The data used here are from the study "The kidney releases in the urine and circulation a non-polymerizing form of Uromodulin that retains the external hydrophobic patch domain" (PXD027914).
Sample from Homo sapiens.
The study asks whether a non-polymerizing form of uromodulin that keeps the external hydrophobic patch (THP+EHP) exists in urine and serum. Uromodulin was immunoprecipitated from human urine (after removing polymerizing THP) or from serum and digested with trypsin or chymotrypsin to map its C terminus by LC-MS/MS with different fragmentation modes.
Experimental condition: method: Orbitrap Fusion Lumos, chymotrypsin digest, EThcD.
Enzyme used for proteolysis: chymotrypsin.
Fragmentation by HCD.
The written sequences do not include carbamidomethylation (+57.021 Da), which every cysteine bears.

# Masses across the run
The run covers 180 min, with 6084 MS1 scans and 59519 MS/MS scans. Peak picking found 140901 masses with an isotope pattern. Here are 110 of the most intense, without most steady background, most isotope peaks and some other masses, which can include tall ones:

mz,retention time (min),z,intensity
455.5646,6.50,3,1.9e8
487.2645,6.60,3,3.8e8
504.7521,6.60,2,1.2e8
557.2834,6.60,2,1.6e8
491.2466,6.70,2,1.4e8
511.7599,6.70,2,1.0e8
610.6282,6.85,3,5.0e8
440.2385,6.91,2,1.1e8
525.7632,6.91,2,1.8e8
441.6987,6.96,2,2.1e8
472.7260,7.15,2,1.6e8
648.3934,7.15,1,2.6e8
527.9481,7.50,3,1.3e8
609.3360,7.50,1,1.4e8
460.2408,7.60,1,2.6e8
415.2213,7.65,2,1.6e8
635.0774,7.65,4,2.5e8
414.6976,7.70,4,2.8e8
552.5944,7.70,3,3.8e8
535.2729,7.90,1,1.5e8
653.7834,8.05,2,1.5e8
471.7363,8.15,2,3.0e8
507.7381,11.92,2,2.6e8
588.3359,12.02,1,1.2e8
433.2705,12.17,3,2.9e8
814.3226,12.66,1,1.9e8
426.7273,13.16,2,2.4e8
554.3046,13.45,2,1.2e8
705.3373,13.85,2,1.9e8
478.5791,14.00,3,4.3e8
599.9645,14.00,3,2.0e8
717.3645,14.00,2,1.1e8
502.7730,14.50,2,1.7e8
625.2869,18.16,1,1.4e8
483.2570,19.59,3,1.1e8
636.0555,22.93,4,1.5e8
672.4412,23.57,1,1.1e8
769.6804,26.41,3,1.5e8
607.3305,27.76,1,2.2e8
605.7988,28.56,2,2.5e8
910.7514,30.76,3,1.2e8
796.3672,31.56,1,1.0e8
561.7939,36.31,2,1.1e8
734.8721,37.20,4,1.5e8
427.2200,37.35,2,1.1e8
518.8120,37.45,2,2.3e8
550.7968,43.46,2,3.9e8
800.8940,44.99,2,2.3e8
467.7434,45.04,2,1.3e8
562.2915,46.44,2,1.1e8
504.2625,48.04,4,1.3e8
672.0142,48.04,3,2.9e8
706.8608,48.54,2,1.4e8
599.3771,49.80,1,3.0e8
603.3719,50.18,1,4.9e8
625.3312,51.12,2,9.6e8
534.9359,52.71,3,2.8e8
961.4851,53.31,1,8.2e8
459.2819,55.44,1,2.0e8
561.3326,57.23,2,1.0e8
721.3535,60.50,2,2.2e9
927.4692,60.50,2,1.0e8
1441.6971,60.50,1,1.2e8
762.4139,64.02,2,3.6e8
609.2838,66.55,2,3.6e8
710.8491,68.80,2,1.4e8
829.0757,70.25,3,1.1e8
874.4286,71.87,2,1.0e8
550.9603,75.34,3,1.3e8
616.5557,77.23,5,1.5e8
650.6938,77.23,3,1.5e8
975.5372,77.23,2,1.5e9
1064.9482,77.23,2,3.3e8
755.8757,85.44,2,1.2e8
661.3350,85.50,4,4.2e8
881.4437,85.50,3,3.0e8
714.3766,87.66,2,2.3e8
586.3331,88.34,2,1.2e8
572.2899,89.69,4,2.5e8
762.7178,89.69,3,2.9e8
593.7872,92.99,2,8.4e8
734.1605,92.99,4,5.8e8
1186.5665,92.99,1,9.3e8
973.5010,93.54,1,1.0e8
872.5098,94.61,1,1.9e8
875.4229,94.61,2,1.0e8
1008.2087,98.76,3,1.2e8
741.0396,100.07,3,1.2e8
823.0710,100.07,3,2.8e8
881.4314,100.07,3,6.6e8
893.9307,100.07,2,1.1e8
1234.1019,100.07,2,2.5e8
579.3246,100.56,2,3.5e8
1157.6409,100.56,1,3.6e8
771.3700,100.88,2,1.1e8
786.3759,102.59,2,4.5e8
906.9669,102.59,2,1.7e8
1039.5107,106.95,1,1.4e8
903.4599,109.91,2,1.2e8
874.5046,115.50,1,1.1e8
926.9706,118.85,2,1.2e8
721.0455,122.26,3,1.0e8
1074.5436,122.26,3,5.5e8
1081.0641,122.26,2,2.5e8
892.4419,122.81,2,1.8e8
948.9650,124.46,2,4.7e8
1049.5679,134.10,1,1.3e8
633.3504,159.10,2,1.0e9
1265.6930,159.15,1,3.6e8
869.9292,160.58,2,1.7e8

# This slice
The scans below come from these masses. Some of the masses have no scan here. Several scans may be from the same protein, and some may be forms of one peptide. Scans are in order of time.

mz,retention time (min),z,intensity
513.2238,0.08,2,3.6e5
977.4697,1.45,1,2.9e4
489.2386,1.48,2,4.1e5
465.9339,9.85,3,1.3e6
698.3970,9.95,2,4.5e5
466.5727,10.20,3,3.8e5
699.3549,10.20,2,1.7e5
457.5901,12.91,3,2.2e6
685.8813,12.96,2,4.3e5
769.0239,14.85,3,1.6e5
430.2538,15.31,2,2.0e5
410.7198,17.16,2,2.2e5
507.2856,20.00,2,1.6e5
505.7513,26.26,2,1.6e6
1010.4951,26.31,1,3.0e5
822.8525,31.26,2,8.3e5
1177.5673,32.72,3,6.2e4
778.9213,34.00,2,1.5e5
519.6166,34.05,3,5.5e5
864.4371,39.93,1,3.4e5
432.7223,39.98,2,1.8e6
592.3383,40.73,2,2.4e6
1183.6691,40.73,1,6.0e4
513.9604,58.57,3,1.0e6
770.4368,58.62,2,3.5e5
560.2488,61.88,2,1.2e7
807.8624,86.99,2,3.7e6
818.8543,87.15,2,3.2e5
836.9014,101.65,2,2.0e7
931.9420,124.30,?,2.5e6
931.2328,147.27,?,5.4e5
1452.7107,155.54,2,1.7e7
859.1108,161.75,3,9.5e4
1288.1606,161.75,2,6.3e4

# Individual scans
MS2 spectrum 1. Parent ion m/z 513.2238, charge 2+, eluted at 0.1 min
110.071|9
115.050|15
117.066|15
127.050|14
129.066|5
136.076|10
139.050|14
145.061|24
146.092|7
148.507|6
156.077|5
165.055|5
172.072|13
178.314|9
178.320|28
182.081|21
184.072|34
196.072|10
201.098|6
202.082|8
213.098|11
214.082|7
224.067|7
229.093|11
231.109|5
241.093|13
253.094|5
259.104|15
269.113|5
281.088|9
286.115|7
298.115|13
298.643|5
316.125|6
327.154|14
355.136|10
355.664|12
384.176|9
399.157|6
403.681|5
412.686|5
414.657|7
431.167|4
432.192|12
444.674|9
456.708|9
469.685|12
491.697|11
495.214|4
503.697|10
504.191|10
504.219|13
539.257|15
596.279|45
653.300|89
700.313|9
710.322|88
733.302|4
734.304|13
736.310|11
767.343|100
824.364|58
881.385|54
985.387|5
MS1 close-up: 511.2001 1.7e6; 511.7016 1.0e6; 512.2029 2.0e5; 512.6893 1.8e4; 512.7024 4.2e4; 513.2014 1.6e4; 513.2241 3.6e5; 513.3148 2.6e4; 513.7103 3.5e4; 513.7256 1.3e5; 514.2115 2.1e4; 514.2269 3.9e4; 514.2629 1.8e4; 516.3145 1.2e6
Proposed peptide: GSGGGGGGGRGSY
Posterior probability: 99%
From: Keratin, type II cytoskeletal 1 (KRT1, P04264) (or a close relative), a common contaminant
Fragment assignments:
| m/z | ion |
|---|---|
| 115.050 | internal-GG |
| 117.066 | a2 |
| 127.050 | b2-H2O |
| 136.076 | immonium Y |
| 145.061 | b2 |
| 172.072 | internal-GGG |
| 182.081 | y1 |
| 184.072 | b3-H2O |
| 202.082 | b3 |
| 229.093 | internal-GGGG |
| 231.109 | a4 |
| 241.093 | b4-H2O |
| 259.104 | b4 |
| 269.113 | y2 |
| 298.115 | b5-H2O |
| 298.643 | y6++ |
| 316.125 | b5 |
| 327.154 | y7++ |
| 355.136 | b6-H2O |
| 355.664 | y8++ |
| 384.176 | y9++ |
| 403.681 | y10-H2O++ |
| 412.686 | y10++ |
| 432.192 | y11-H2O++ |
| 504.219 | precursor-H2O++ |
| 539.257 | y5 |
| 596.279 | y6 |
| 653.300 | y7 |
| 700.313 | b10 |
| 710.322 | y8 |
| 767.343 | y9 |
| 824.364 | y10 |
| 881.385 | y11 |

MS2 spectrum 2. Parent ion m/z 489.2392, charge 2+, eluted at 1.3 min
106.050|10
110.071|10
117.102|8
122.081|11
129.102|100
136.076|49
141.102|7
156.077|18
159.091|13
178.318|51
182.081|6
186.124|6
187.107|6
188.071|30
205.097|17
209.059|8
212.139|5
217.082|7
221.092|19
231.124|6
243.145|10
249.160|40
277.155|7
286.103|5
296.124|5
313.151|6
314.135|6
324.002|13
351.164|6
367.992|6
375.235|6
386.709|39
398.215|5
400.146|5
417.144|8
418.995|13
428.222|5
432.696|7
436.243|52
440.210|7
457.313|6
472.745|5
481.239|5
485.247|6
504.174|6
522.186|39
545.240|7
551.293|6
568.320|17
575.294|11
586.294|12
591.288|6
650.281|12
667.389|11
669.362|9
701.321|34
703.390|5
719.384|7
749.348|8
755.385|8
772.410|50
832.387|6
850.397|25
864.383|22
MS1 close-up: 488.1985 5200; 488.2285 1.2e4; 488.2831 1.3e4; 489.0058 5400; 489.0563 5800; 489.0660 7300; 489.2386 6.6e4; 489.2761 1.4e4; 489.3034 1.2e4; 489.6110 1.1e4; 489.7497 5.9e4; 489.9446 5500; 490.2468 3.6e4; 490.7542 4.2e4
Proposed peptide: IYDTSNKH
Posterior probability: 99%
From: Immunoglobulin lambda variable 7-46 (IGLV7-46, A0A075B6I9)
Fragment assignments:
| m/z | ion |
|---|---|
| 110.071 | immonium H |
| 136.076 | immonium Y |
| 156.077 | y1 |
| 249.160 | a2 |
| 277.155 | b2 |
| 351.164 | y6++ |
| 398.215 | y3 |
| 432.696 | y7++ |
| 485.247 | y4 |
| 586.294 | y5 |
| 701.321 | y6 |
| 864.383 | y7 |

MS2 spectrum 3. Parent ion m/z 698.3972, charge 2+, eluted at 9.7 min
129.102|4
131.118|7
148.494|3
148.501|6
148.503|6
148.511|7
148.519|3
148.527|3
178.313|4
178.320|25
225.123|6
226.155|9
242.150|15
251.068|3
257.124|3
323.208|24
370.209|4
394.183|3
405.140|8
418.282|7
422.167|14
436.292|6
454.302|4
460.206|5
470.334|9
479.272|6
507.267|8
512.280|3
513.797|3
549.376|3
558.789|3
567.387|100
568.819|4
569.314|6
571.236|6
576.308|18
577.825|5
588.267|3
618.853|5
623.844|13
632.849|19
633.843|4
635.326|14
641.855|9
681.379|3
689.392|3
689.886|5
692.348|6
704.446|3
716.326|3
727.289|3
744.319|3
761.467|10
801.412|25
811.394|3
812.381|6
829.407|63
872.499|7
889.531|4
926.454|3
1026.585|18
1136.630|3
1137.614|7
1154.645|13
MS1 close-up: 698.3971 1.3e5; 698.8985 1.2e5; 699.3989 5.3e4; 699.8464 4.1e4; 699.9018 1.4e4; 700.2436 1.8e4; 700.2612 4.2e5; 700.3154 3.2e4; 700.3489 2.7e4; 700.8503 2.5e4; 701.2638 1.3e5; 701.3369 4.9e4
Proposed peptide: LQQHQGHPPKLL
Posterior probability: 99%
From: Immunoglobulin lambda variable 10-54 (IGLV10-54, A0A075B6I4)
Fragment assignments:
| m/z | ion |
|---|---|
| 225.123 | b2-NH3 |
| 226.155 | internal-PK |
| 242.150 | b2 |
| 257.124 | internal-QQ |
| 323.208 | internal-PPK |
| 370.209 | b3 |
| 394.183 | internal-QQH |
| 436.292 | internal-PPKL |
| 460.206 | internal-HQGH |
| 470.334 | y4 |
| 479.272 | a4 |
| 507.267 | b4 |
| 513.797 | y9++ |
| 567.387 | y5 |
| 569.314 | y10-NH3++ |
| 576.308 | b10++ |
| 577.825 | y10++ |
| 623.844 | b11-H2O++ |
| 632.849 | b11++ |
| 635.326 | b5 |
| 641.855 | y11++ |
| 689.392 | precursor-H2O++ |
| 689.886 | precursor-NH3++ |
| 692.348 | b6 |
| 704.446 | y6 |
| 761.467 | y7 |
| 801.412 | a7 |
| 811.394 | b7-H2O |
| 812.381 | b7-NH3 |
| 829.407 | b7 |
| 872.499 | y8-NH3 |
| 889.531 | y8 |
| 926.454 | b8 |
| 1026.585 | y9 |
| 1137.614 | y10-NH3 |
| 1154.645 | y10 |

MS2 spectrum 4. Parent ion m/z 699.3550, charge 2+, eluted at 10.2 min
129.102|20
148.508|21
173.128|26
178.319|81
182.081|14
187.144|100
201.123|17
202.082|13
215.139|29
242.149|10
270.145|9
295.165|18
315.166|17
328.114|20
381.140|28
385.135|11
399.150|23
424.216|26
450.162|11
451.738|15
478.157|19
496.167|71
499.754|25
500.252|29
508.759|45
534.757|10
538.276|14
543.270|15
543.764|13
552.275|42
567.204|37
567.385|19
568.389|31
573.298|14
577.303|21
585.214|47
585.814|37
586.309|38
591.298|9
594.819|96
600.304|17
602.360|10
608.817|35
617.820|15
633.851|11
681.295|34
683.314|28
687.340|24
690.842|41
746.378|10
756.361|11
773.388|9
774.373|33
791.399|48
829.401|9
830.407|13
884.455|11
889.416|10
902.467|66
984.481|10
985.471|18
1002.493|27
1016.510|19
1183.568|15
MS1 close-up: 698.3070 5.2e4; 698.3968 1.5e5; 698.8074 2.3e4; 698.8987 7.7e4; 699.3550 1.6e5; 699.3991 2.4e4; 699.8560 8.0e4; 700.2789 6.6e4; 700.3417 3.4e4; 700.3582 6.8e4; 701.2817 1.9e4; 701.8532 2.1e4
Proposed peptide: TISRDNSKNSLY
Posterior probability: 99%
From: Immunoglobulin heavy variable 3-43D (IGHV3-43D, P0DP04) (or a close relative)
Fragment assignments:
| m/z | ion |
|---|---|
| 182.081 | y1 |
| 187.144 | a2 |
| 215.139 | b2 |
| 295.165 | y2 |
| 315.166 | internal-NSL |
| 451.738 | b8++ |
| 499.754 | b9-H2O++ |
| 500.252 | b9-H2O++ isotope |
| 508.759 | b9++ |
| 543.270 | b10-H2O++ |
| 543.764 | b10-NH3++ |
| 552.275 | b10++ |
| 573.298 | b5 |
| 600.304 | b11-NH3++ |
| 608.817 | b11++ |
| 687.340 | b6 |
| 690.842 | precursor-NH3++ |
| 746.378 | a7 |
| 756.361 | b7-H2O |
| 774.373 | b7 |
| 884.455 | b8-H2O |
| 902.467 | b8 |
| 1016.510 | b9 |
| 1183.568 | y10 |

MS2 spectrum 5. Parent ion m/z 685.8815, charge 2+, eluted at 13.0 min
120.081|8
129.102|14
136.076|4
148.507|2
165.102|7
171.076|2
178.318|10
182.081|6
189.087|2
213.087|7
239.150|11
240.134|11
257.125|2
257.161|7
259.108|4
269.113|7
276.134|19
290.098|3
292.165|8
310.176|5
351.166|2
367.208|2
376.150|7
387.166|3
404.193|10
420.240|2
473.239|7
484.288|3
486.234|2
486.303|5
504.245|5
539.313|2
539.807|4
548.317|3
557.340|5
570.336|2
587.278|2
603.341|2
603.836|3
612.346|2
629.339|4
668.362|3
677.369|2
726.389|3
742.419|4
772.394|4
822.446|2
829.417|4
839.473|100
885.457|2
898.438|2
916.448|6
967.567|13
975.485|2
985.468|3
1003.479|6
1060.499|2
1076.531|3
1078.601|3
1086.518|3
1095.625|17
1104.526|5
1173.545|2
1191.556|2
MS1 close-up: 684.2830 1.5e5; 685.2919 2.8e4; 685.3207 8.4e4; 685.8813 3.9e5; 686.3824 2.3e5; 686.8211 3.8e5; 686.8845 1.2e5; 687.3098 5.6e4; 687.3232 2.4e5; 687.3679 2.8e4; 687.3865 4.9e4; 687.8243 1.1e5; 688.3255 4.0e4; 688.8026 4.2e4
Proposed peptide: FQQKPGQAPRTL
Posterior probability: 99%
From: Immunoglobulin lambda variable 7-46 (IGLV7-46, A0A075B6I9)
Fragment assignments:
| m/z | ion |
|---|---|
| 120.081 | immonium F |
| 257.125 | internal-QQ |
| 257.161 | internal-QK |
| 259.108 | b2-NH3 |
| 276.134 | b2 |
| 387.166 | b3-NH3 |
| 404.193 | b3 |
| 420.240 | y8++ |
| 484.288 | y9++ |
| 486.303 | y4 |
| 539.313 | y10-H2O++ |
| 539.807 | y10-NH3++ |
| 548.317 | y10++ |
| 557.340 | y5 |
| 603.341 | y11-H2O++ |
| 603.836 | y11-NH3++ |
| 612.346 | y11++ |
| 629.339 | b5 |
| 677.369 | precursor-NH3++ |
| 742.419 | y7 |
| 822.446 | y8-NH3 |
| 839.473 | y8 |
| 885.457 | b8 |
| 967.567 | y9 |
| 1078.601 | y10-NH3 |
| 1095.625 | y10 |
Likely co-fragmented peptide: VSRINSDGSSTSY/2 at m/z 686.82, with y1 182.081, y2 269.113, b5 570.336, b7 772.394, b8 829.417, b9 916.448, b10 1003.479, b11 1104.526, b12 1191.556

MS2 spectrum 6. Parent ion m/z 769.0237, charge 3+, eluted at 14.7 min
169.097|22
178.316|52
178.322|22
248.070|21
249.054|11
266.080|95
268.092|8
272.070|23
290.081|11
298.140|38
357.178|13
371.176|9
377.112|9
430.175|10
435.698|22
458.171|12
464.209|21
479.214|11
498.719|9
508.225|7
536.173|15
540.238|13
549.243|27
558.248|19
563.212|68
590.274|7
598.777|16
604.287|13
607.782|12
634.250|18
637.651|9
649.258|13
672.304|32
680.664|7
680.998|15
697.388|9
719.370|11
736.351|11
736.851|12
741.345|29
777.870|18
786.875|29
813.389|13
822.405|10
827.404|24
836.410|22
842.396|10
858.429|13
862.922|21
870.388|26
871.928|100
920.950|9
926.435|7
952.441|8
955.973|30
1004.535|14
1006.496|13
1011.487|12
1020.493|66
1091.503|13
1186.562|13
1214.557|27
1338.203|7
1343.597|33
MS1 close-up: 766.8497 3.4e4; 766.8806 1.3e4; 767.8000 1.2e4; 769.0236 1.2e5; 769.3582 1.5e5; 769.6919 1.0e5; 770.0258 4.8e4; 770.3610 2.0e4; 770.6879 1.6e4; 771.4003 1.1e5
Proposed peptide: SCRVTHEGSTVEKTVAPAECS
Posterior probability: 99%
From: Immunoglobulin lambda constant 7 (IGLC7, A0M8Q6)
Fragment assignments:
| m/z | ion |
|---|---|
| 169.097 | internal-AP |
| 248.070 | b2 |
| 266.080 | y2 |
| 272.070 | internal-EC-H2O |
| 290.081 | internal-EC |
| 298.140 | internal-PAE |
| 371.176 | b6++ |
| 377.112 | y3-H2O |
| 435.698 | b7++ |
| 458.171 | internal-PAEC |
| 464.209 | b8++ |
| 498.719 | b9-H2O++ |
| 549.243 | b10-H2O++ |
| 558.248 | b10++ |
| 563.212 | y5 |
| 598.777 | b11-H2O++ |
| 604.287 | b5 |
| 607.782 | b11++ |
| 634.250 | y6 |
| 672.304 | b12++ |
| 736.351 | b13++ |
| 736.851 | b13++ isotope |
| 741.345 | b6 |
| 777.870 | b14-H2O++ |
| 786.875 | b14++ |
| 827.404 | b15-H2O++ |
| 836.410 | b15++ |
| 842.396 | a7 |
| 862.922 | b16-H2O++ |
| 870.388 | b7 |
| 871.928 | b16++ |
| 955.973 | b18++ |
| 1011.487 | b19-H2O++ |
| 1020.493 | b19++ |
| 1091.503 | y10 |
| 1186.562 | a11 |
| 1214.557 | b11 |
| 1343.597 | b12 |

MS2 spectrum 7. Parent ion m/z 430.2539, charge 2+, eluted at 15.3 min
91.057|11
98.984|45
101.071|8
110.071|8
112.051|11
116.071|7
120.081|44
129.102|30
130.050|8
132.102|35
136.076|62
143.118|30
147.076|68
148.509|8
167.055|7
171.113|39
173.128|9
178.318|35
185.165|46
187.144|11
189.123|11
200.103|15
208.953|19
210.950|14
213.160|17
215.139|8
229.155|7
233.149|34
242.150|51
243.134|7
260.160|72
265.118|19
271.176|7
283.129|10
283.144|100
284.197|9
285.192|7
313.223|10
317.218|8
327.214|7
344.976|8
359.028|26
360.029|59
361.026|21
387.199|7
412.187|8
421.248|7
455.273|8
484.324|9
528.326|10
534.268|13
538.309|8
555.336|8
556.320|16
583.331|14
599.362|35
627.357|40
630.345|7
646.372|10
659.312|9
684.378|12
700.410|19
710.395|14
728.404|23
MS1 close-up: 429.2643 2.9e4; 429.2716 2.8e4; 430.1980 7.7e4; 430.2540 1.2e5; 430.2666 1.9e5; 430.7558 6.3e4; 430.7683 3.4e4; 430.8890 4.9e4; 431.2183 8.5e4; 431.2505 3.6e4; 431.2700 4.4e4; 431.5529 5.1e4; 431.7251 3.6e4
Proposed peptide: GLRQTATL
Posterior probability: 99%
From: Immunoglobulin lambda variable 10-54 (IGLV10-54, A0A075B6I4)
Fragment assignments:
| m/z | ion |
|---|---|
| 101.071 | immonium Q |
| 132.102 | y1 |
| 143.118 | a2 |
| 171.113 | b2 |
| 215.139 | y2-H2O |
| 233.149 | y2 |
| 327.214 | b3 |
| 421.248 | precursor-H2O++ |
| 455.273 | b4 |
| 528.326 | a5 |
| 538.309 | b5-H2O |
| 556.320 | b5 |
| 599.362 | a6 |
| 627.357 | b6 |
| 700.410 | a7 |
| 710.395 | b7-H2O |
| 728.404 | b7 |

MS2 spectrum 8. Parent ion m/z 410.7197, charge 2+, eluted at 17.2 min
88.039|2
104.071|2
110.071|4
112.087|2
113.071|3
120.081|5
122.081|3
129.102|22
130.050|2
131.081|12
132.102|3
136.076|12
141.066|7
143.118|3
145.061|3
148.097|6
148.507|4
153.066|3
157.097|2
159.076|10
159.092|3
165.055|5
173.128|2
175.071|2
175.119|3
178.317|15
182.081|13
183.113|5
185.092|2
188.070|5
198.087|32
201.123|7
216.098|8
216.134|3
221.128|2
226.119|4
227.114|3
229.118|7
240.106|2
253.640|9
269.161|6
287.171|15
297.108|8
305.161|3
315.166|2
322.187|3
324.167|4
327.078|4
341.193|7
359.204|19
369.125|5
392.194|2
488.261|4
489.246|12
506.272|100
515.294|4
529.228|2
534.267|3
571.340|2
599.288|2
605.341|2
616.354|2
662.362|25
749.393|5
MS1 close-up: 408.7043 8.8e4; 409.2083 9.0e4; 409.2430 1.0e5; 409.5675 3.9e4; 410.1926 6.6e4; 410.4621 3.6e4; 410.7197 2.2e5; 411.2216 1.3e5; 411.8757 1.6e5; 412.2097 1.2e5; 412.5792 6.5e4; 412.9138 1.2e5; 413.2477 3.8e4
Proposed peptide: ASGVPSRF
Posterior probability: 95%
Fragment assignments:
| m/z | ion |
|---|---|
| 112.087 | immonium R-NH3 |
| 120.081 | immonium F |
| 129.102 | internal-GV-CO |
| 131.081 | a2 |
| 141.066 | b2-H2O |
| 145.061 | internal-SG |
| 157.097 | internal-GV |
| 159.076 | b2 |
| 185.092 | internal-PS |
| 198.087 | b3-H2O |
| 216.098 | b3 |
| 253.640 | y4++ |
| 287.171 | a4 |
| 305.161 | y2-NH3 |
| 315.166 | b4 |
| 322.187 | y2 |
| 341.193 | internal-PSR |
| 392.194 | y3-NH3 |
| 488.261 | y4-H2O |
| 489.246 | y4-NH3 |
| 506.272 | y4 |
| 605.341 | y5 |
| 662.362 | y6 |
| 749.393 | y7 |

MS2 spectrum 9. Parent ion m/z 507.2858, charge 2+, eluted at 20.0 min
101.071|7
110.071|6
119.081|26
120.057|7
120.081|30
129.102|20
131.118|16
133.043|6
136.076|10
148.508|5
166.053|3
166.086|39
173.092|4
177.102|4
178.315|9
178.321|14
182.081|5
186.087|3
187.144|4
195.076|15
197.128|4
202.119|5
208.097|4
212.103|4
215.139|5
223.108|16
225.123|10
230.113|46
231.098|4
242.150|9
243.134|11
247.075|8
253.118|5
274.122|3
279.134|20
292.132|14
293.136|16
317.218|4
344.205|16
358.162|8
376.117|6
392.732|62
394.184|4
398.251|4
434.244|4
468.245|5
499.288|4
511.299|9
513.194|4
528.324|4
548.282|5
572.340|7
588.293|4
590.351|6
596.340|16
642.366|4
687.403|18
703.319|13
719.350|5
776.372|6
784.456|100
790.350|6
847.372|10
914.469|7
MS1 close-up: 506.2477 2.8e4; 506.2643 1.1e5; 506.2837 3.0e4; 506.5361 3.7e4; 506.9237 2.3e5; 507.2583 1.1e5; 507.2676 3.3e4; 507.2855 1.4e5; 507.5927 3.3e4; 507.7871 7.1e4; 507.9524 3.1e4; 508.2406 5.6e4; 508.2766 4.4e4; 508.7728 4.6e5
Proposed peptide: TQPPSVSKGL
Posterior probability: 90%
From: Immunoglobulin lambda variable 10-54 (IGLV10-54, A0A075B6I4)
Fragment assignments:
| m/z | ion |
|---|---|
| 101.071 | immonium Q |
| 202.119 | a2 |
| 212.103 | b2-H2O |
| 230.113 | b2 |
| 317.218 | y3 |
| 344.205 | y7++ |
| 392.732 | y8++ |
| 468.245 | internal-PPSVS |
| 499.288 | internal-PSVSK |
| 572.340 | y6-H2O |
| 590.351 | y6 |
| 596.340 | internal-PPSVSK |
| 687.403 | y7 |
| 784.456 | y8 |

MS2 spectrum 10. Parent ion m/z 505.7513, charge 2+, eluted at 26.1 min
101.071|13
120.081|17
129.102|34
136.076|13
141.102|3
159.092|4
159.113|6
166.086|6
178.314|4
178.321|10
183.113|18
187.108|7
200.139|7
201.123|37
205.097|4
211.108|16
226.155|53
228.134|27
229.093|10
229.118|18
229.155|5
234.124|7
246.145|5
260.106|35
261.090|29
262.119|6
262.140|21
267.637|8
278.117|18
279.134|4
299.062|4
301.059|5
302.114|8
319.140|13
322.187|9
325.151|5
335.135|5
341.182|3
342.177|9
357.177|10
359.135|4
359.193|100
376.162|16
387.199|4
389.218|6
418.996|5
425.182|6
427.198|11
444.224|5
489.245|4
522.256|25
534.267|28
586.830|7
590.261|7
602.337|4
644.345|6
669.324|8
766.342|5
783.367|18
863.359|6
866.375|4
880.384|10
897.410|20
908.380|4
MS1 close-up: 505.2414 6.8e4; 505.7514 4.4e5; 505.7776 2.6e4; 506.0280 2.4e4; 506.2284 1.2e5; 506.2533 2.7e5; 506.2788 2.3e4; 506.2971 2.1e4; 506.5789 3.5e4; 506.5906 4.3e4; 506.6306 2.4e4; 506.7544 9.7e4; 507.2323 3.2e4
Proposed peptide: LNNFYPKD
Posterior probability: 99%
Fragment assignments:
| m/z | ion |
|---|---|
| 120.081 | immonium F |
| 136.076 | immonium Y |
| 200.139 | a2 |
| 211.108 | b2-NH3 |
| 228.134 | b2 |
| 262.140 | y2 |
| 325.151 | b3-NH3 |
| 341.182 | y3-H2O |
| 342.177 | b3 |
| 359.193 | y3 |
| 376.162 | internal-NNF |
| 389.218 | internal-YPK |
| 425.182 | internal-NFY |
| 489.245 | b4 |
| 522.256 | y4 |
| 669.324 | y5 |
| 766.342 | y6-NH3 |
| 783.367 | y6 |
| 880.384 | y7-NH3 |
| 897.410 | y7 |

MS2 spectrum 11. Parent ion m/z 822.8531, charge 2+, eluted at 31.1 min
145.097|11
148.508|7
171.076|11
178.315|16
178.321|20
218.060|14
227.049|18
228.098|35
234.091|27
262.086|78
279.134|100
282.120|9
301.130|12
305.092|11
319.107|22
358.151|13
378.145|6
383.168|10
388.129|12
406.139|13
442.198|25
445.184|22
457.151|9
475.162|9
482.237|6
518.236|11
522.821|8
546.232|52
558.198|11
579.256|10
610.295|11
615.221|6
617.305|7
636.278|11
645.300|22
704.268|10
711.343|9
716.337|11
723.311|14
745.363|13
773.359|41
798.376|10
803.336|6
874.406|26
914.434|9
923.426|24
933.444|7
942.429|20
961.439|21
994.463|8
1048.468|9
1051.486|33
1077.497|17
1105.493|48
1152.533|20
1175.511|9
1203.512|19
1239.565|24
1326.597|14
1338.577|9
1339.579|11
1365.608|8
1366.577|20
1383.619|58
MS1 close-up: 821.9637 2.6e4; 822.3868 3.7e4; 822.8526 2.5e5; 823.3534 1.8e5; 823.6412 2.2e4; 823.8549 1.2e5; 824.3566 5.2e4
Proposed peptide: TCGSSTGAVTSGHYPY
Posterior probability: 99%
From: Immunoglobulin lambda variable 7-46 (IGLV7-46, A0A075B6I9)
Fragment assignments:
| m/z | ion |
|---|---|
| 218.060 | internal-CG |
| 234.091 | a2 |
| 262.086 | b2 |
| 279.134 | y2 |
| 282.120 | internal-SGH |
| 301.130 | internal-HY |
| 305.092 | internal-CGS |
| 319.107 | b3 |
| 358.151 | internal-GHY |
| 378.145 | a4 |
| 383.168 | internal-TSGH |
| 388.129 | b4-H2O |
| 406.139 | b4 |
| 442.198 | y3 |
| 445.184 | internal-SGHY |
| 475.162 | b5-H2O |
| 579.256 | y4 |
| 636.278 | y5 |
| 704.268 | b8-H2O |
| 723.311 | y6 |
| 803.336 | b9-H2O |
| 923.426 | y8 |
| 994.463 | y9 |
| 1051.486 | y10 |
| 1152.533 | y11 |
| 1175.511 | a13 |
| 1203.512 | b13 |
| 1239.565 | y12 |
| 1326.597 | y13 |
| 1338.577 | a14 |
| 1339.579 | a14 isotope |
| 1365.608 | y14-H2O |
| 1366.577 | b14 |
| 1383.619 | y14 |

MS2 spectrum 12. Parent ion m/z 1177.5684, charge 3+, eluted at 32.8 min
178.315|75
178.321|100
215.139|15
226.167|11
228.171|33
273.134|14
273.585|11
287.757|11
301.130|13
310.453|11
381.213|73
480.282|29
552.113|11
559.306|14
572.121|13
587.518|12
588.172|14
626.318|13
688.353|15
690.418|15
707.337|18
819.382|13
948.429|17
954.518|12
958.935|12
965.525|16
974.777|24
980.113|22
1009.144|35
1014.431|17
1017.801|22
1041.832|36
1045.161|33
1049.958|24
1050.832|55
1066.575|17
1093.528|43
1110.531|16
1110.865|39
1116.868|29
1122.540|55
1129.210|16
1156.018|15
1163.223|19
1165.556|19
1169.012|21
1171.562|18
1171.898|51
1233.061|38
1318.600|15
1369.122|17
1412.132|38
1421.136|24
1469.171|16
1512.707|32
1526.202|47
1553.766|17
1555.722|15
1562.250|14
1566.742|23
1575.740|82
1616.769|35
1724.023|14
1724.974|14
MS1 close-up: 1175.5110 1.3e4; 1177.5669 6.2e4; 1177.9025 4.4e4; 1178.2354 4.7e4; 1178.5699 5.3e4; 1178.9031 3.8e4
Proposed peptide: TLTKDEYERHNSYTCEATHKTSTSPIVKSF
Posterior probability: 90%
Fragment assignments:
| m/z | ion |
|---|---|
| 215.139 | b2 |
| 381.213 | y3 |
| 480.282 | y4 |
| 559.306 | b5 |
| 688.353 | b6 |
| 690.418 | y6 |
| 819.382 | b13++ |
| 965.525 | y9 |
| 1014.431 | b16++ |
| 1049.958 | b17++ |
| 1066.575 | y10 |
| 1169.012 | b19++ |
| 1171.562 | precursor-H2O+++ |
| 1171.898 | precursor-NH3+++ |
| 1233.061 | b20++ |
| 1369.122 | b23-NH3++ |
| 1412.132 | b24-H2O++ |
| 1421.136 | b24++ |
| 1526.202 | b26++ |
| 1566.742 | b27-H2O++ |
| 1575.740 | b27++ |

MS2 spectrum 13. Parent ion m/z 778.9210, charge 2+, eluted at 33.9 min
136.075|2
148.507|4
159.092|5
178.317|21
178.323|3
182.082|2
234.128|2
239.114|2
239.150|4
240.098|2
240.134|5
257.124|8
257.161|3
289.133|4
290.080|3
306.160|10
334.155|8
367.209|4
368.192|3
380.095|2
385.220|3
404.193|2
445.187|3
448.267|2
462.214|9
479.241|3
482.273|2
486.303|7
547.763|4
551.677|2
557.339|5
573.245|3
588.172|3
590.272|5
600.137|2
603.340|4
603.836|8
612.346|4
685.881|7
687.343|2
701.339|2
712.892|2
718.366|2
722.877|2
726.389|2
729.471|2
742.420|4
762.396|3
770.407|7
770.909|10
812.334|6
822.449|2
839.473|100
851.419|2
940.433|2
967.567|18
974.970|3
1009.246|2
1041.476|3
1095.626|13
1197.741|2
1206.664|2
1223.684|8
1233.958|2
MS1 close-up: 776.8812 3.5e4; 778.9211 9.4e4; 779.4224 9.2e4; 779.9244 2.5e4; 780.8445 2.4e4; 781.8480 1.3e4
Compared with scan 5, the neutral mass is about 186.08 Da heavier. The peaks in common include scan 5's y4, y5, y7, y8, y9, y10 and y11++. Shifted by that mass: scan 5's b2 to 462.214 (b3 here), b3 to 590.272 (b4 here).
Proposed peptide: WFQQKPGQAPRTL
Posterior probability: 99%
From: Immunoglobulin lambda variable 7-46 (IGLV7-46, A0A075B6I9)
Fragment assignments:
| m/z | ion |
|---|---|
| 159.092 | immonium W |
| 257.124 | internal-QQ |
| 257.161 | internal-QK |
| 306.160 | a2 |
| 334.155 | b2 |
| 385.220 | internal-QQK |
| 404.193 | internal-FQQ |
| 445.187 | b3-NH3 |
| 462.214 | b3 |
| 482.273 | internal-QQKP |
| 486.303 | y4 |
| 557.339 | y5 |
| 573.245 | b4-NH3 |
| 590.272 | b4 |
| 603.340 | y11-H2O++ |
| 603.836 | y11-NH3++ |
| 612.346 | y11++ |
| 685.881 | y12++ |
| 701.339 | b5-NH3 |
| 718.366 | b5 |
| 742.420 | y7 |
| 770.407 | precursor-NH3++ |
| 770.909 | precursor-NH3++ isotope |
| 822.449 | y8-NH3 |
| 839.473 | y8 |
| 967.567 | y9 |
| 1095.626 | y10 |
| 1206.664 | y11-NH3 |
| 1223.684 | y11 |

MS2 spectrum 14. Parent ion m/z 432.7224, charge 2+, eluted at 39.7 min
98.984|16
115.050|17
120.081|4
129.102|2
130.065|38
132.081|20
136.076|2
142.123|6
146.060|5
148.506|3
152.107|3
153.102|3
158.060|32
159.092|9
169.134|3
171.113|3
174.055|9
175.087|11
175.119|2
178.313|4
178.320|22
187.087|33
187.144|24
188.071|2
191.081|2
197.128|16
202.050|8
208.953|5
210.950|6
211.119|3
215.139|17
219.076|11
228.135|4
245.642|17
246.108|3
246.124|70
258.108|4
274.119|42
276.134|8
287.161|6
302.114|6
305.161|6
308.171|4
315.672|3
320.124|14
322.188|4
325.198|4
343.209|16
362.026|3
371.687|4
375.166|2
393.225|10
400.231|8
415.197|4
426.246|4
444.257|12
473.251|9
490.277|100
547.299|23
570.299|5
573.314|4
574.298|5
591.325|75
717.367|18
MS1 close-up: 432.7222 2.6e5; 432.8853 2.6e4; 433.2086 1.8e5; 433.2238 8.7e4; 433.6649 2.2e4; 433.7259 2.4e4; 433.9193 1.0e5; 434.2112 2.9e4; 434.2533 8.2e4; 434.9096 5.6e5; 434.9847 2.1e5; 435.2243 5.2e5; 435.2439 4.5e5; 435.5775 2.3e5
Proposed peptide: SWTPARF
Posterior probability: 98%
From: Immunoglobulin lambda variable 7-46 (IGLV7-46, A0A075B6I9) (or a close relative)
Fragment assignments:
| m/z | ion |
|---|---|
| 120.081 | immonium F |
| 159.092 | immonium W |
| 245.642 | y4++ |
| 246.124 | a2 |
| 274.119 | b2 |
| 287.161 | y5-H2O++ |
| 305.161 | y2-NH3 |
| 322.188 | y2 |
| 325.198 | internal-PAR |
| 375.166 | b3 |
| 393.225 | y3 |
| 426.246 | internal-TPAR |
| 473.251 | y4-NH3 |
| 490.277 | y4 |
| 573.314 | y5-H2O |
| 574.298 | y5-NH3 |
| 591.325 | y5 |

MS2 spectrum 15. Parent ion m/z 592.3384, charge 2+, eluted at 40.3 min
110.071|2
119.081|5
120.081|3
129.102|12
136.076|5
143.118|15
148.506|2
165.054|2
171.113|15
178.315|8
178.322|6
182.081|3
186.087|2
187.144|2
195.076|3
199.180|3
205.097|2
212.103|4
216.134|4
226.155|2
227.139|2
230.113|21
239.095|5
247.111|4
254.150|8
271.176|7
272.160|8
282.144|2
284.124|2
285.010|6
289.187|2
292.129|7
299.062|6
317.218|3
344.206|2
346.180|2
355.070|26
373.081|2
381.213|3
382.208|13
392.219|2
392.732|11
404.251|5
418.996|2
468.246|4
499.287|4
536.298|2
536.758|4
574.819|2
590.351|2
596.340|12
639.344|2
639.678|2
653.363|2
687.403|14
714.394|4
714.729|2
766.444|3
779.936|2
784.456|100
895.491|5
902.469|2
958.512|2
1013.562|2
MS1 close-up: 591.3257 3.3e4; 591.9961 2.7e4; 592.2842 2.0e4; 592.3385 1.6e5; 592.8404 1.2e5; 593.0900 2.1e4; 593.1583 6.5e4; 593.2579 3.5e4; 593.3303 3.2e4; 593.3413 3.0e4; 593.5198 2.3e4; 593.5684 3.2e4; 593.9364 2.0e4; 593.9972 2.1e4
Compared with scan 9, this peptide measures about 170.11 Da heavier. The peaks in common include that scan's y3, y6, y7, y7++, y8 and y8++.
Proposed peptide: GLTQPPSVSKGL
Posterior probability: 99%
From: Immunoglobulin lambda variable 10-54 (IGLV10-54, A0A075B6I4)
Fragment assignments:
| m/z | ion |
|---|---|
| 143.118 | a2 |
| 171.113 | b2 |
| 212.103 | internal-TQ-H2O |
| 216.134 | internal-SK |
| 230.113 | internal-TQ |
| 254.150 | b3-H2O |
| 272.160 | b3 |
| 282.144 | internal-PPS |
| 317.218 | y3 |
| 344.206 | y7++ |
| 381.213 | internal-PPSV |
| 382.208 | b4-H2O |
| 392.732 | y8++ |
| 404.251 | y4 |
| 468.246 | internal-PPSVS |
| 499.287 | internal-PSVSK |
| 590.351 | y6 |
| 596.340 | internal-PPSVSK |
| 687.403 | y7 |
| 766.444 | y8-H2O |
| 784.456 | y8 |
| 895.491 | y9-NH3 |
| 1013.562 | y10 |

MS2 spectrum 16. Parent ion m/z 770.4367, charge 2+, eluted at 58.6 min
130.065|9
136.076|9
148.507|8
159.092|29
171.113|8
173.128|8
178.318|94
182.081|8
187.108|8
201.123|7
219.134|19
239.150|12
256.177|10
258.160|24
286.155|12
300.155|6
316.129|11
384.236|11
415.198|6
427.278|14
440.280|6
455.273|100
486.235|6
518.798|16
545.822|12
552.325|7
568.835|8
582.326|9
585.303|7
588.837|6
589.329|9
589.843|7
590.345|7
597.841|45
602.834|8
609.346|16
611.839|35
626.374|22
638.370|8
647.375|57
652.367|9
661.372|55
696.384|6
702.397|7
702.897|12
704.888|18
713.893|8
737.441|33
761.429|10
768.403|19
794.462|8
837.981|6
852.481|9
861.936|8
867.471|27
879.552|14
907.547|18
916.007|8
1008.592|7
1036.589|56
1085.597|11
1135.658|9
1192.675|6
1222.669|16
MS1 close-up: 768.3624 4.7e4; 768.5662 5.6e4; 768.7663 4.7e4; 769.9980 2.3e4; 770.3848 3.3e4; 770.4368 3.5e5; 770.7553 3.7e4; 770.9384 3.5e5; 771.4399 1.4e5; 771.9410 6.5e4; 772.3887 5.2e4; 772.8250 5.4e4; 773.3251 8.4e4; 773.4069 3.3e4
Proposed peptide: VRQAPGKGLEWVSL
Posterior probability: 99%
From: Immunoglobulin heavy variable 3-43D (IGHV3-43D, P0DP04) (or a close relative)
Fragment assignments:
| m/z | ion |
|---|---|
| 159.092 | immonium W |
| 171.113 | internal-GL |
| 187.108 | internal-VS |
| 201.123 | y2-H2O |
| 219.134 | y2 |
| 239.150 | b2-NH3 |
| 256.177 | b2 |
| 258.160 | internal-WV-CO |
| 286.155 | internal-WV |
| 300.155 | internal-GLE |
| 316.129 | internal-EW |
| 384.236 | b3 |
| 415.198 | internal-EWV |
| 427.278 | a4 |
| 455.273 | b4 |
| 486.235 | internal-GLEW |
| 518.798 | b10++ |
| 552.325 | b5 |
| 582.326 | internal-PGKGLE |
| 602.834 | b11-H2O++ |
| 609.346 | b6 |
| 611.839 | b11++ |
| 652.367 | b12-H2O++ |
| 661.372 | b12++ |
| 704.888 | b13++ |
| 737.441 | b7 |
| 761.429 | precursor-H2O++ |
| 794.462 | b8 |
| 879.552 | a9 |
| 907.547 | b9 |
| 1008.592 | a10 |
| 1036.589 | b10 |
| 1085.597 | y10 |
| 1222.669 | b11 |

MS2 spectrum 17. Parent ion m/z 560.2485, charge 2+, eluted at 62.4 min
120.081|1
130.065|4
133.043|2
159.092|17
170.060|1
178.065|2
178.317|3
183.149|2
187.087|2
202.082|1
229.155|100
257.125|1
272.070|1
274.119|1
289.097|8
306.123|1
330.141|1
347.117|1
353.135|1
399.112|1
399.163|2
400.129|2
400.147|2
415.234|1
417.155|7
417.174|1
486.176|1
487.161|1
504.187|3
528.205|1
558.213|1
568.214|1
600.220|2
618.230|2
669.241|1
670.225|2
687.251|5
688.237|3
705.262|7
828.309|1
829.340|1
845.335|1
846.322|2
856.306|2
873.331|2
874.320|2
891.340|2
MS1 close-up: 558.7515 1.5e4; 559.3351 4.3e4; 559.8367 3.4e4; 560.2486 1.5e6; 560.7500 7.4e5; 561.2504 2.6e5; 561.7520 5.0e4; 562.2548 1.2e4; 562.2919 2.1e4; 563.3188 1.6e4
Proposed peptide: CQQWSSNPL
Posterior probability: 50%
Alternatives: CQQSWSNPL [10%]; something unlisted [40%]
These differ by one swap of neighbours.
Fragment assignments for the leading candidate:
| m/z | ion |
|---|---|
| 133.043 | a1 |
| 159.092 | immonium W |
| 202.082 | internal-SN |
| 229.155 | y2 |
| 257.125 | internal-QQ |
| 272.070 | b2-NH3 |
| 274.119 | internal-WS |
| 289.097 | b2 |
| 400.129 | b3-NH3 |
| 417.155 | b3 |
| 873.331 | b7-H2O |
| 874.320 | b7-NH3 |
| 891.340 | b7 |

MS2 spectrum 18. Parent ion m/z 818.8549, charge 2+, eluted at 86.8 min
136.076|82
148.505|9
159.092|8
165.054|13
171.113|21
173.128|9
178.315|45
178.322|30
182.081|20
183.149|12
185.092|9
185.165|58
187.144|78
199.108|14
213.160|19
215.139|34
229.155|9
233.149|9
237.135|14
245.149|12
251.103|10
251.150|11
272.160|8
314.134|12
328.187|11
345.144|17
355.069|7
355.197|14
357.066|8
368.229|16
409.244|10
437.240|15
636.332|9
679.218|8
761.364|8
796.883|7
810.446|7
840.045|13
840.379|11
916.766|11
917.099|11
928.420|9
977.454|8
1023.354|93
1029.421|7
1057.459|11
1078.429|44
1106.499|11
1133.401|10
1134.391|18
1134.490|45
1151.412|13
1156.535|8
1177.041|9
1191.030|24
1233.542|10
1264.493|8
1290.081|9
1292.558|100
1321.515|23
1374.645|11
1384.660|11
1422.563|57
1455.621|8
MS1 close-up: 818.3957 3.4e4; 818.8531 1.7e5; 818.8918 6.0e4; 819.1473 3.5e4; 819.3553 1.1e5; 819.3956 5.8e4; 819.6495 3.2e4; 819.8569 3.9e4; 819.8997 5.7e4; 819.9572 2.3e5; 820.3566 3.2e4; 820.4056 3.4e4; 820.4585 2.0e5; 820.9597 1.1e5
Proposed peptide: no confident match

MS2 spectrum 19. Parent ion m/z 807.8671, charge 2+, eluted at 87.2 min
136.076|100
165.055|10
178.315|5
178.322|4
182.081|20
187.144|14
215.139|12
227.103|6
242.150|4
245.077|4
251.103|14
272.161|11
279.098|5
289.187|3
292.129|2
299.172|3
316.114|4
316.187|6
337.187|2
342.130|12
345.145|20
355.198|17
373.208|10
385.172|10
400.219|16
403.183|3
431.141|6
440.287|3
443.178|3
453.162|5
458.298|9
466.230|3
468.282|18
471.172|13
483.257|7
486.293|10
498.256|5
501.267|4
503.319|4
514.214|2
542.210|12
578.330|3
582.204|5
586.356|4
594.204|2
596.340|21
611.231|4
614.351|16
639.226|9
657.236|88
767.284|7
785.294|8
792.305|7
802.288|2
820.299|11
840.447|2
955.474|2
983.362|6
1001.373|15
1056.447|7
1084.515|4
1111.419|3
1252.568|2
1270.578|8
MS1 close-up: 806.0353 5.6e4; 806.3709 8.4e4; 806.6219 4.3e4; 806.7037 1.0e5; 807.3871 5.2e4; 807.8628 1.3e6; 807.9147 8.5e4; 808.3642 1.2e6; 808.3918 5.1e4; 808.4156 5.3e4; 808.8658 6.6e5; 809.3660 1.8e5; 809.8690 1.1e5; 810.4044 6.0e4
Proposed peptide: TITGLQPEDEADYY
Posterior probability: 99%
From: Immunoglobulin lambda variable 10-54 (IGLV10-54, A0A075B6I4)
Fragment assignments:
| m/z | ion |
|---|---|
| 136.076 | immonium Y |
| 182.081 | y1 |
| 187.144 | a2 |
| 215.139 | b2 |
| 227.103 | internal-PE |
| 242.150 | internal-LQ |
| 245.077 | internal-ED |
| 251.103 | internal-DY-CO |
| 272.161 | internal-ITG |
| 279.098 | internal-DY |
| 299.172 | internal-GLQ |
| 316.114 | internal-DEA |
| 316.187 | b3 |
| 342.130 | internal-PED |
| 345.145 | y2 |
| 355.198 | b4-H2O |
| 373.208 | b4 |
| 400.219 | internal-TGLQ |
| 431.141 | internal-DEAD |
| 458.298 | a5 |
| 468.282 | b5-H2O |
| 471.172 | internal-PEDE |
| 486.293 | b5 |
| 542.210 | internal-PEDEA |
| 586.356 | a6 |
| 596.340 | b6-H2O |
| 614.351 | b6 |
| 657.236 | internal-PEDEAD |
| 840.447 | b8 |
| 955.474 | b9 |
| 983.362 | y8-H2O |
| 1001.373 | y8 |
| 1084.515 | b10 |
| 1111.419 | y9-H2O |
| 1252.568 | b12-H2O |
| 1270.578 | b12 |

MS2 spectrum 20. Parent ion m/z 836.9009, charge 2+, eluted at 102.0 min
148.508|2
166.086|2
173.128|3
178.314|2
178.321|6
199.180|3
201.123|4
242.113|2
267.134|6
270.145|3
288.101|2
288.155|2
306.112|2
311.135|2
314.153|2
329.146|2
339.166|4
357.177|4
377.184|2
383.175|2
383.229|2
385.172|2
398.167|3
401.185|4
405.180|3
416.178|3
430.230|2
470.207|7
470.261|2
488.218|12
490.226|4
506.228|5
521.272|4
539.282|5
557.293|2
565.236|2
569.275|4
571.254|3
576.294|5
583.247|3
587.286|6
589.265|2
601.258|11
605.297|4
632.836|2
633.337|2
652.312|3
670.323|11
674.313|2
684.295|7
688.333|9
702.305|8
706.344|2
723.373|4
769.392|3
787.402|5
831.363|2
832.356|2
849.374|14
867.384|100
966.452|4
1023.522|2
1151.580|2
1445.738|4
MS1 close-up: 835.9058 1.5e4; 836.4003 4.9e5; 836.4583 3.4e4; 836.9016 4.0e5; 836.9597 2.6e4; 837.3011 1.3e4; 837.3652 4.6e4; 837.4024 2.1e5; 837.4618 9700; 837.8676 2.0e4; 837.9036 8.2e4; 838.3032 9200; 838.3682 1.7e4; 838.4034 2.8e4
Proposed peptide: no reliable match

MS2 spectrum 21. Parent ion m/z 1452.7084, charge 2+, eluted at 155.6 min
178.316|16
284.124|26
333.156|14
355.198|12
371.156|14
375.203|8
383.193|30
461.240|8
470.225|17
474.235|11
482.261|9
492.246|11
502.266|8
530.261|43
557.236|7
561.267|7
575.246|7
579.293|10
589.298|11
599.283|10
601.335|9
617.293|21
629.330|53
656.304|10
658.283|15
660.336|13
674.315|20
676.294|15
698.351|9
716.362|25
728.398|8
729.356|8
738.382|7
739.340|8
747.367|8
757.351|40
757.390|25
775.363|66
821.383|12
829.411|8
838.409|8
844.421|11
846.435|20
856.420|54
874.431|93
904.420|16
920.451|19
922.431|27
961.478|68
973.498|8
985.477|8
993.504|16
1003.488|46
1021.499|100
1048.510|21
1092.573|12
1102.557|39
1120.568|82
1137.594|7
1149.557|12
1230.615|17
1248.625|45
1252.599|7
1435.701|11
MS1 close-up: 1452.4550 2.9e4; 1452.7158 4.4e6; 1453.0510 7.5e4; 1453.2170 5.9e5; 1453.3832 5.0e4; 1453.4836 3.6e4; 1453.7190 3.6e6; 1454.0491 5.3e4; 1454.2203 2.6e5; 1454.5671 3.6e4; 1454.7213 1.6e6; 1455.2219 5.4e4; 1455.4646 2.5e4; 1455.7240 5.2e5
Proposed peptide: MISLSPIVTCVVVDVSEDDPDVQISW via the M+1 peak
Posterior probability: 50%
Alternatives: something unlisted [50%]
Fragment assignments:
| m/z | ion |
|---|---|
| 601.335 | a6 |
| 629.330 | b6 |
| 729.356 | y6-H2O |
| 747.367 | y6 |
| 844.421 | y7 |
| 1102.557 | b10 |

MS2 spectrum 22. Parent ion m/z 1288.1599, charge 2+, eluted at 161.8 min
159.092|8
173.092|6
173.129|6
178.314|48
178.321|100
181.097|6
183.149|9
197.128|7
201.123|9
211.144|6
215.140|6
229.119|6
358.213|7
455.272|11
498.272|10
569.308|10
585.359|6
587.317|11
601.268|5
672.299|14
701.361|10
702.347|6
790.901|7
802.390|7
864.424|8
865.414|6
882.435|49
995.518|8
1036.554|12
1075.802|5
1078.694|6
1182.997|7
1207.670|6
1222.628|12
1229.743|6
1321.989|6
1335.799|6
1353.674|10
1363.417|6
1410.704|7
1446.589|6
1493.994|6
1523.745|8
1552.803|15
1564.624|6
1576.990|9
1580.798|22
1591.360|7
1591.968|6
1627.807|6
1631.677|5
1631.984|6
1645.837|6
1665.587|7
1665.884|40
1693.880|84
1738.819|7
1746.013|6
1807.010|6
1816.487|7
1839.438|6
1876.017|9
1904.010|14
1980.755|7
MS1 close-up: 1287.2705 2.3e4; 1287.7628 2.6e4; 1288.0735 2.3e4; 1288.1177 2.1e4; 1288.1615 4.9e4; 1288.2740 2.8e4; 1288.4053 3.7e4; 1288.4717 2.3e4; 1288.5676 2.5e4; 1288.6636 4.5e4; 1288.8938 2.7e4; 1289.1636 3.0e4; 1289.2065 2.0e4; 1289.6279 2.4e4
Proposed peptide: VRQAPGQGLEWMGGIIPIFGTANY
Posterior probability: 90%
From: Immunoglobulin heavy variable 1-69 (IGHV1-69, P01742) (or a close relative)
Fragment assignments:
| m/z | ion |
|---|---|
| 159.092 | immonium W |
| 358.213 | internal-PIF |
| 455.272 | b4 |
| 587.317 | internal-PIFGTA |
| 672.299 | y6 |
| 790.901 | b15++ |
| 864.424 | y8-H2O |
| 865.414 | y8-NH3 |
| 882.435 | y8 |
| 995.518 | y9 |
| 1036.554 | b10 |
| 1222.628 | b11 |
| 1353.674 | b12 |
| 1410.704 | b13 |
| 1552.803 | a15 |
| 1580.798 | b15 |
| 1665.884 | a16 |
| 1693.880 | b16 |
| 1876.017 | a18 |
| 1904.010 | b18 |

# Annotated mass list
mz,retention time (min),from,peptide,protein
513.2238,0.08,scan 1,GSGGGGGGGRGSY,"KRT1 (or a close relative), a contaminant"
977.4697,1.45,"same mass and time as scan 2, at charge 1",IYDTSNKH,IGLV7-46
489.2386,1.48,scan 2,IYDTSNKH,IGLV7-46
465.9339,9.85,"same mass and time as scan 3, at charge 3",LQQHQGHPPKLL,IGLV10-54
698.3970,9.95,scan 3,LQQHQGHPPKLL,IGLV10-54
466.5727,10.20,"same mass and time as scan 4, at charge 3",TISRDNSKNSLY,IGHV3-43D (or a close relative)
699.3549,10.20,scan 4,TISRDNSKNSLY,IGHV3-43D (or a close relative)
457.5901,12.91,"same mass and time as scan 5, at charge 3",FQQKPGQAPRTL,IGLV7-46
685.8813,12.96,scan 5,FQQKPGQAPRTL,IGLV7-46
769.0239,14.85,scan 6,SCRVTHEGSTVEKTVAPAECS,IGLC7
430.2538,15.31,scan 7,GLRQTATL,IGLV10-54
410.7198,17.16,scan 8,ASGVPSRF,-
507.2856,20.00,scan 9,TQPPSVSKGL,IGLV10-54
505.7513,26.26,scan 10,LNNFYPKD,-
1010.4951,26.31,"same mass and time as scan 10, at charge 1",LNNFYPKD,-
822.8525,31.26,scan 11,TCGSSTGAVTSGHYPY,IGLV7-46
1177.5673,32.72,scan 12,TLTKDEYERHNSYTCEATHKTSTSPIVKSF,-
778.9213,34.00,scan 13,WFQQKPGQAPRTL,IGLV7-46
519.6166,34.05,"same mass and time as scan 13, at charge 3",WFQQKPGQAPRTL,IGLV7-46
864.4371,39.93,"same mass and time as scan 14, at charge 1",SWTPARF,IGLV7-46 (or a close relative)
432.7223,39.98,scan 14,SWTPARF,IGLV7-46 (or a close relative)
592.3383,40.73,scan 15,GLTQPPSVSKGL,IGLV10-54
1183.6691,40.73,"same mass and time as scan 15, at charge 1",GLTQPPSVSKGL,IGLV10-54
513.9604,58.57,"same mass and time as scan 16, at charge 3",VRQAPGKGLEWVSL,IGHV3-43D (or a close relative)
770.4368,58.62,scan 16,VRQAPGKGLEWVSL,IGHV3-43D (or a close relative)
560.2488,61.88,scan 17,CQQWSSNPL (only a guess),-
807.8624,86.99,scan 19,TITGLQPEDEADYY,IGLV10-54
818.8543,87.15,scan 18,no label,-
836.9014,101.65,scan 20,no label,-
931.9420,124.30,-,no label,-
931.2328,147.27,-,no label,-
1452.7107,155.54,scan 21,MISLSPIVTCVVVDVSEDDPDVQISW via the M+1 peak (uncertain),-
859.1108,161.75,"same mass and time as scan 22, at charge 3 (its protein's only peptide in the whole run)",VRQAPGQGLEWMGGIIPIFGTANY,IGHV1-69 (or a close relative) (rests on one peptide)
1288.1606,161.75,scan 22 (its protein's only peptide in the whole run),VRQAPGQGLEWMGGIIPIFGTANY,IGHV1-69 (or a close relative) (rests on one peptide)

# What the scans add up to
- Scans 2, 5, 11, 13 and 14: 5 peptides of Immunoglobulin lambda variable 7-46 (IGLV7-46, A0A075B6I9). These scans cover residues 40-83 of its 117 residues. 1 of the peptides could also come from a close relative.
- Scans 3, 7, 9, 15 and 19: 5 peptides of Immunoglobulin lambda variable 10-54 (IGLV10-54, A0A075B6I4). These scans cover residues 22-39, 56-67 and 94-107 of its 117 residues.
- Scans 4 and 16: 2 peptides of Immunoglobulin heavy variable 3-43D (IGHV3-43D, P0DP04). These scans cover residues 56-69 and 88-99 of its 118 residues. Each could also come from a close relative.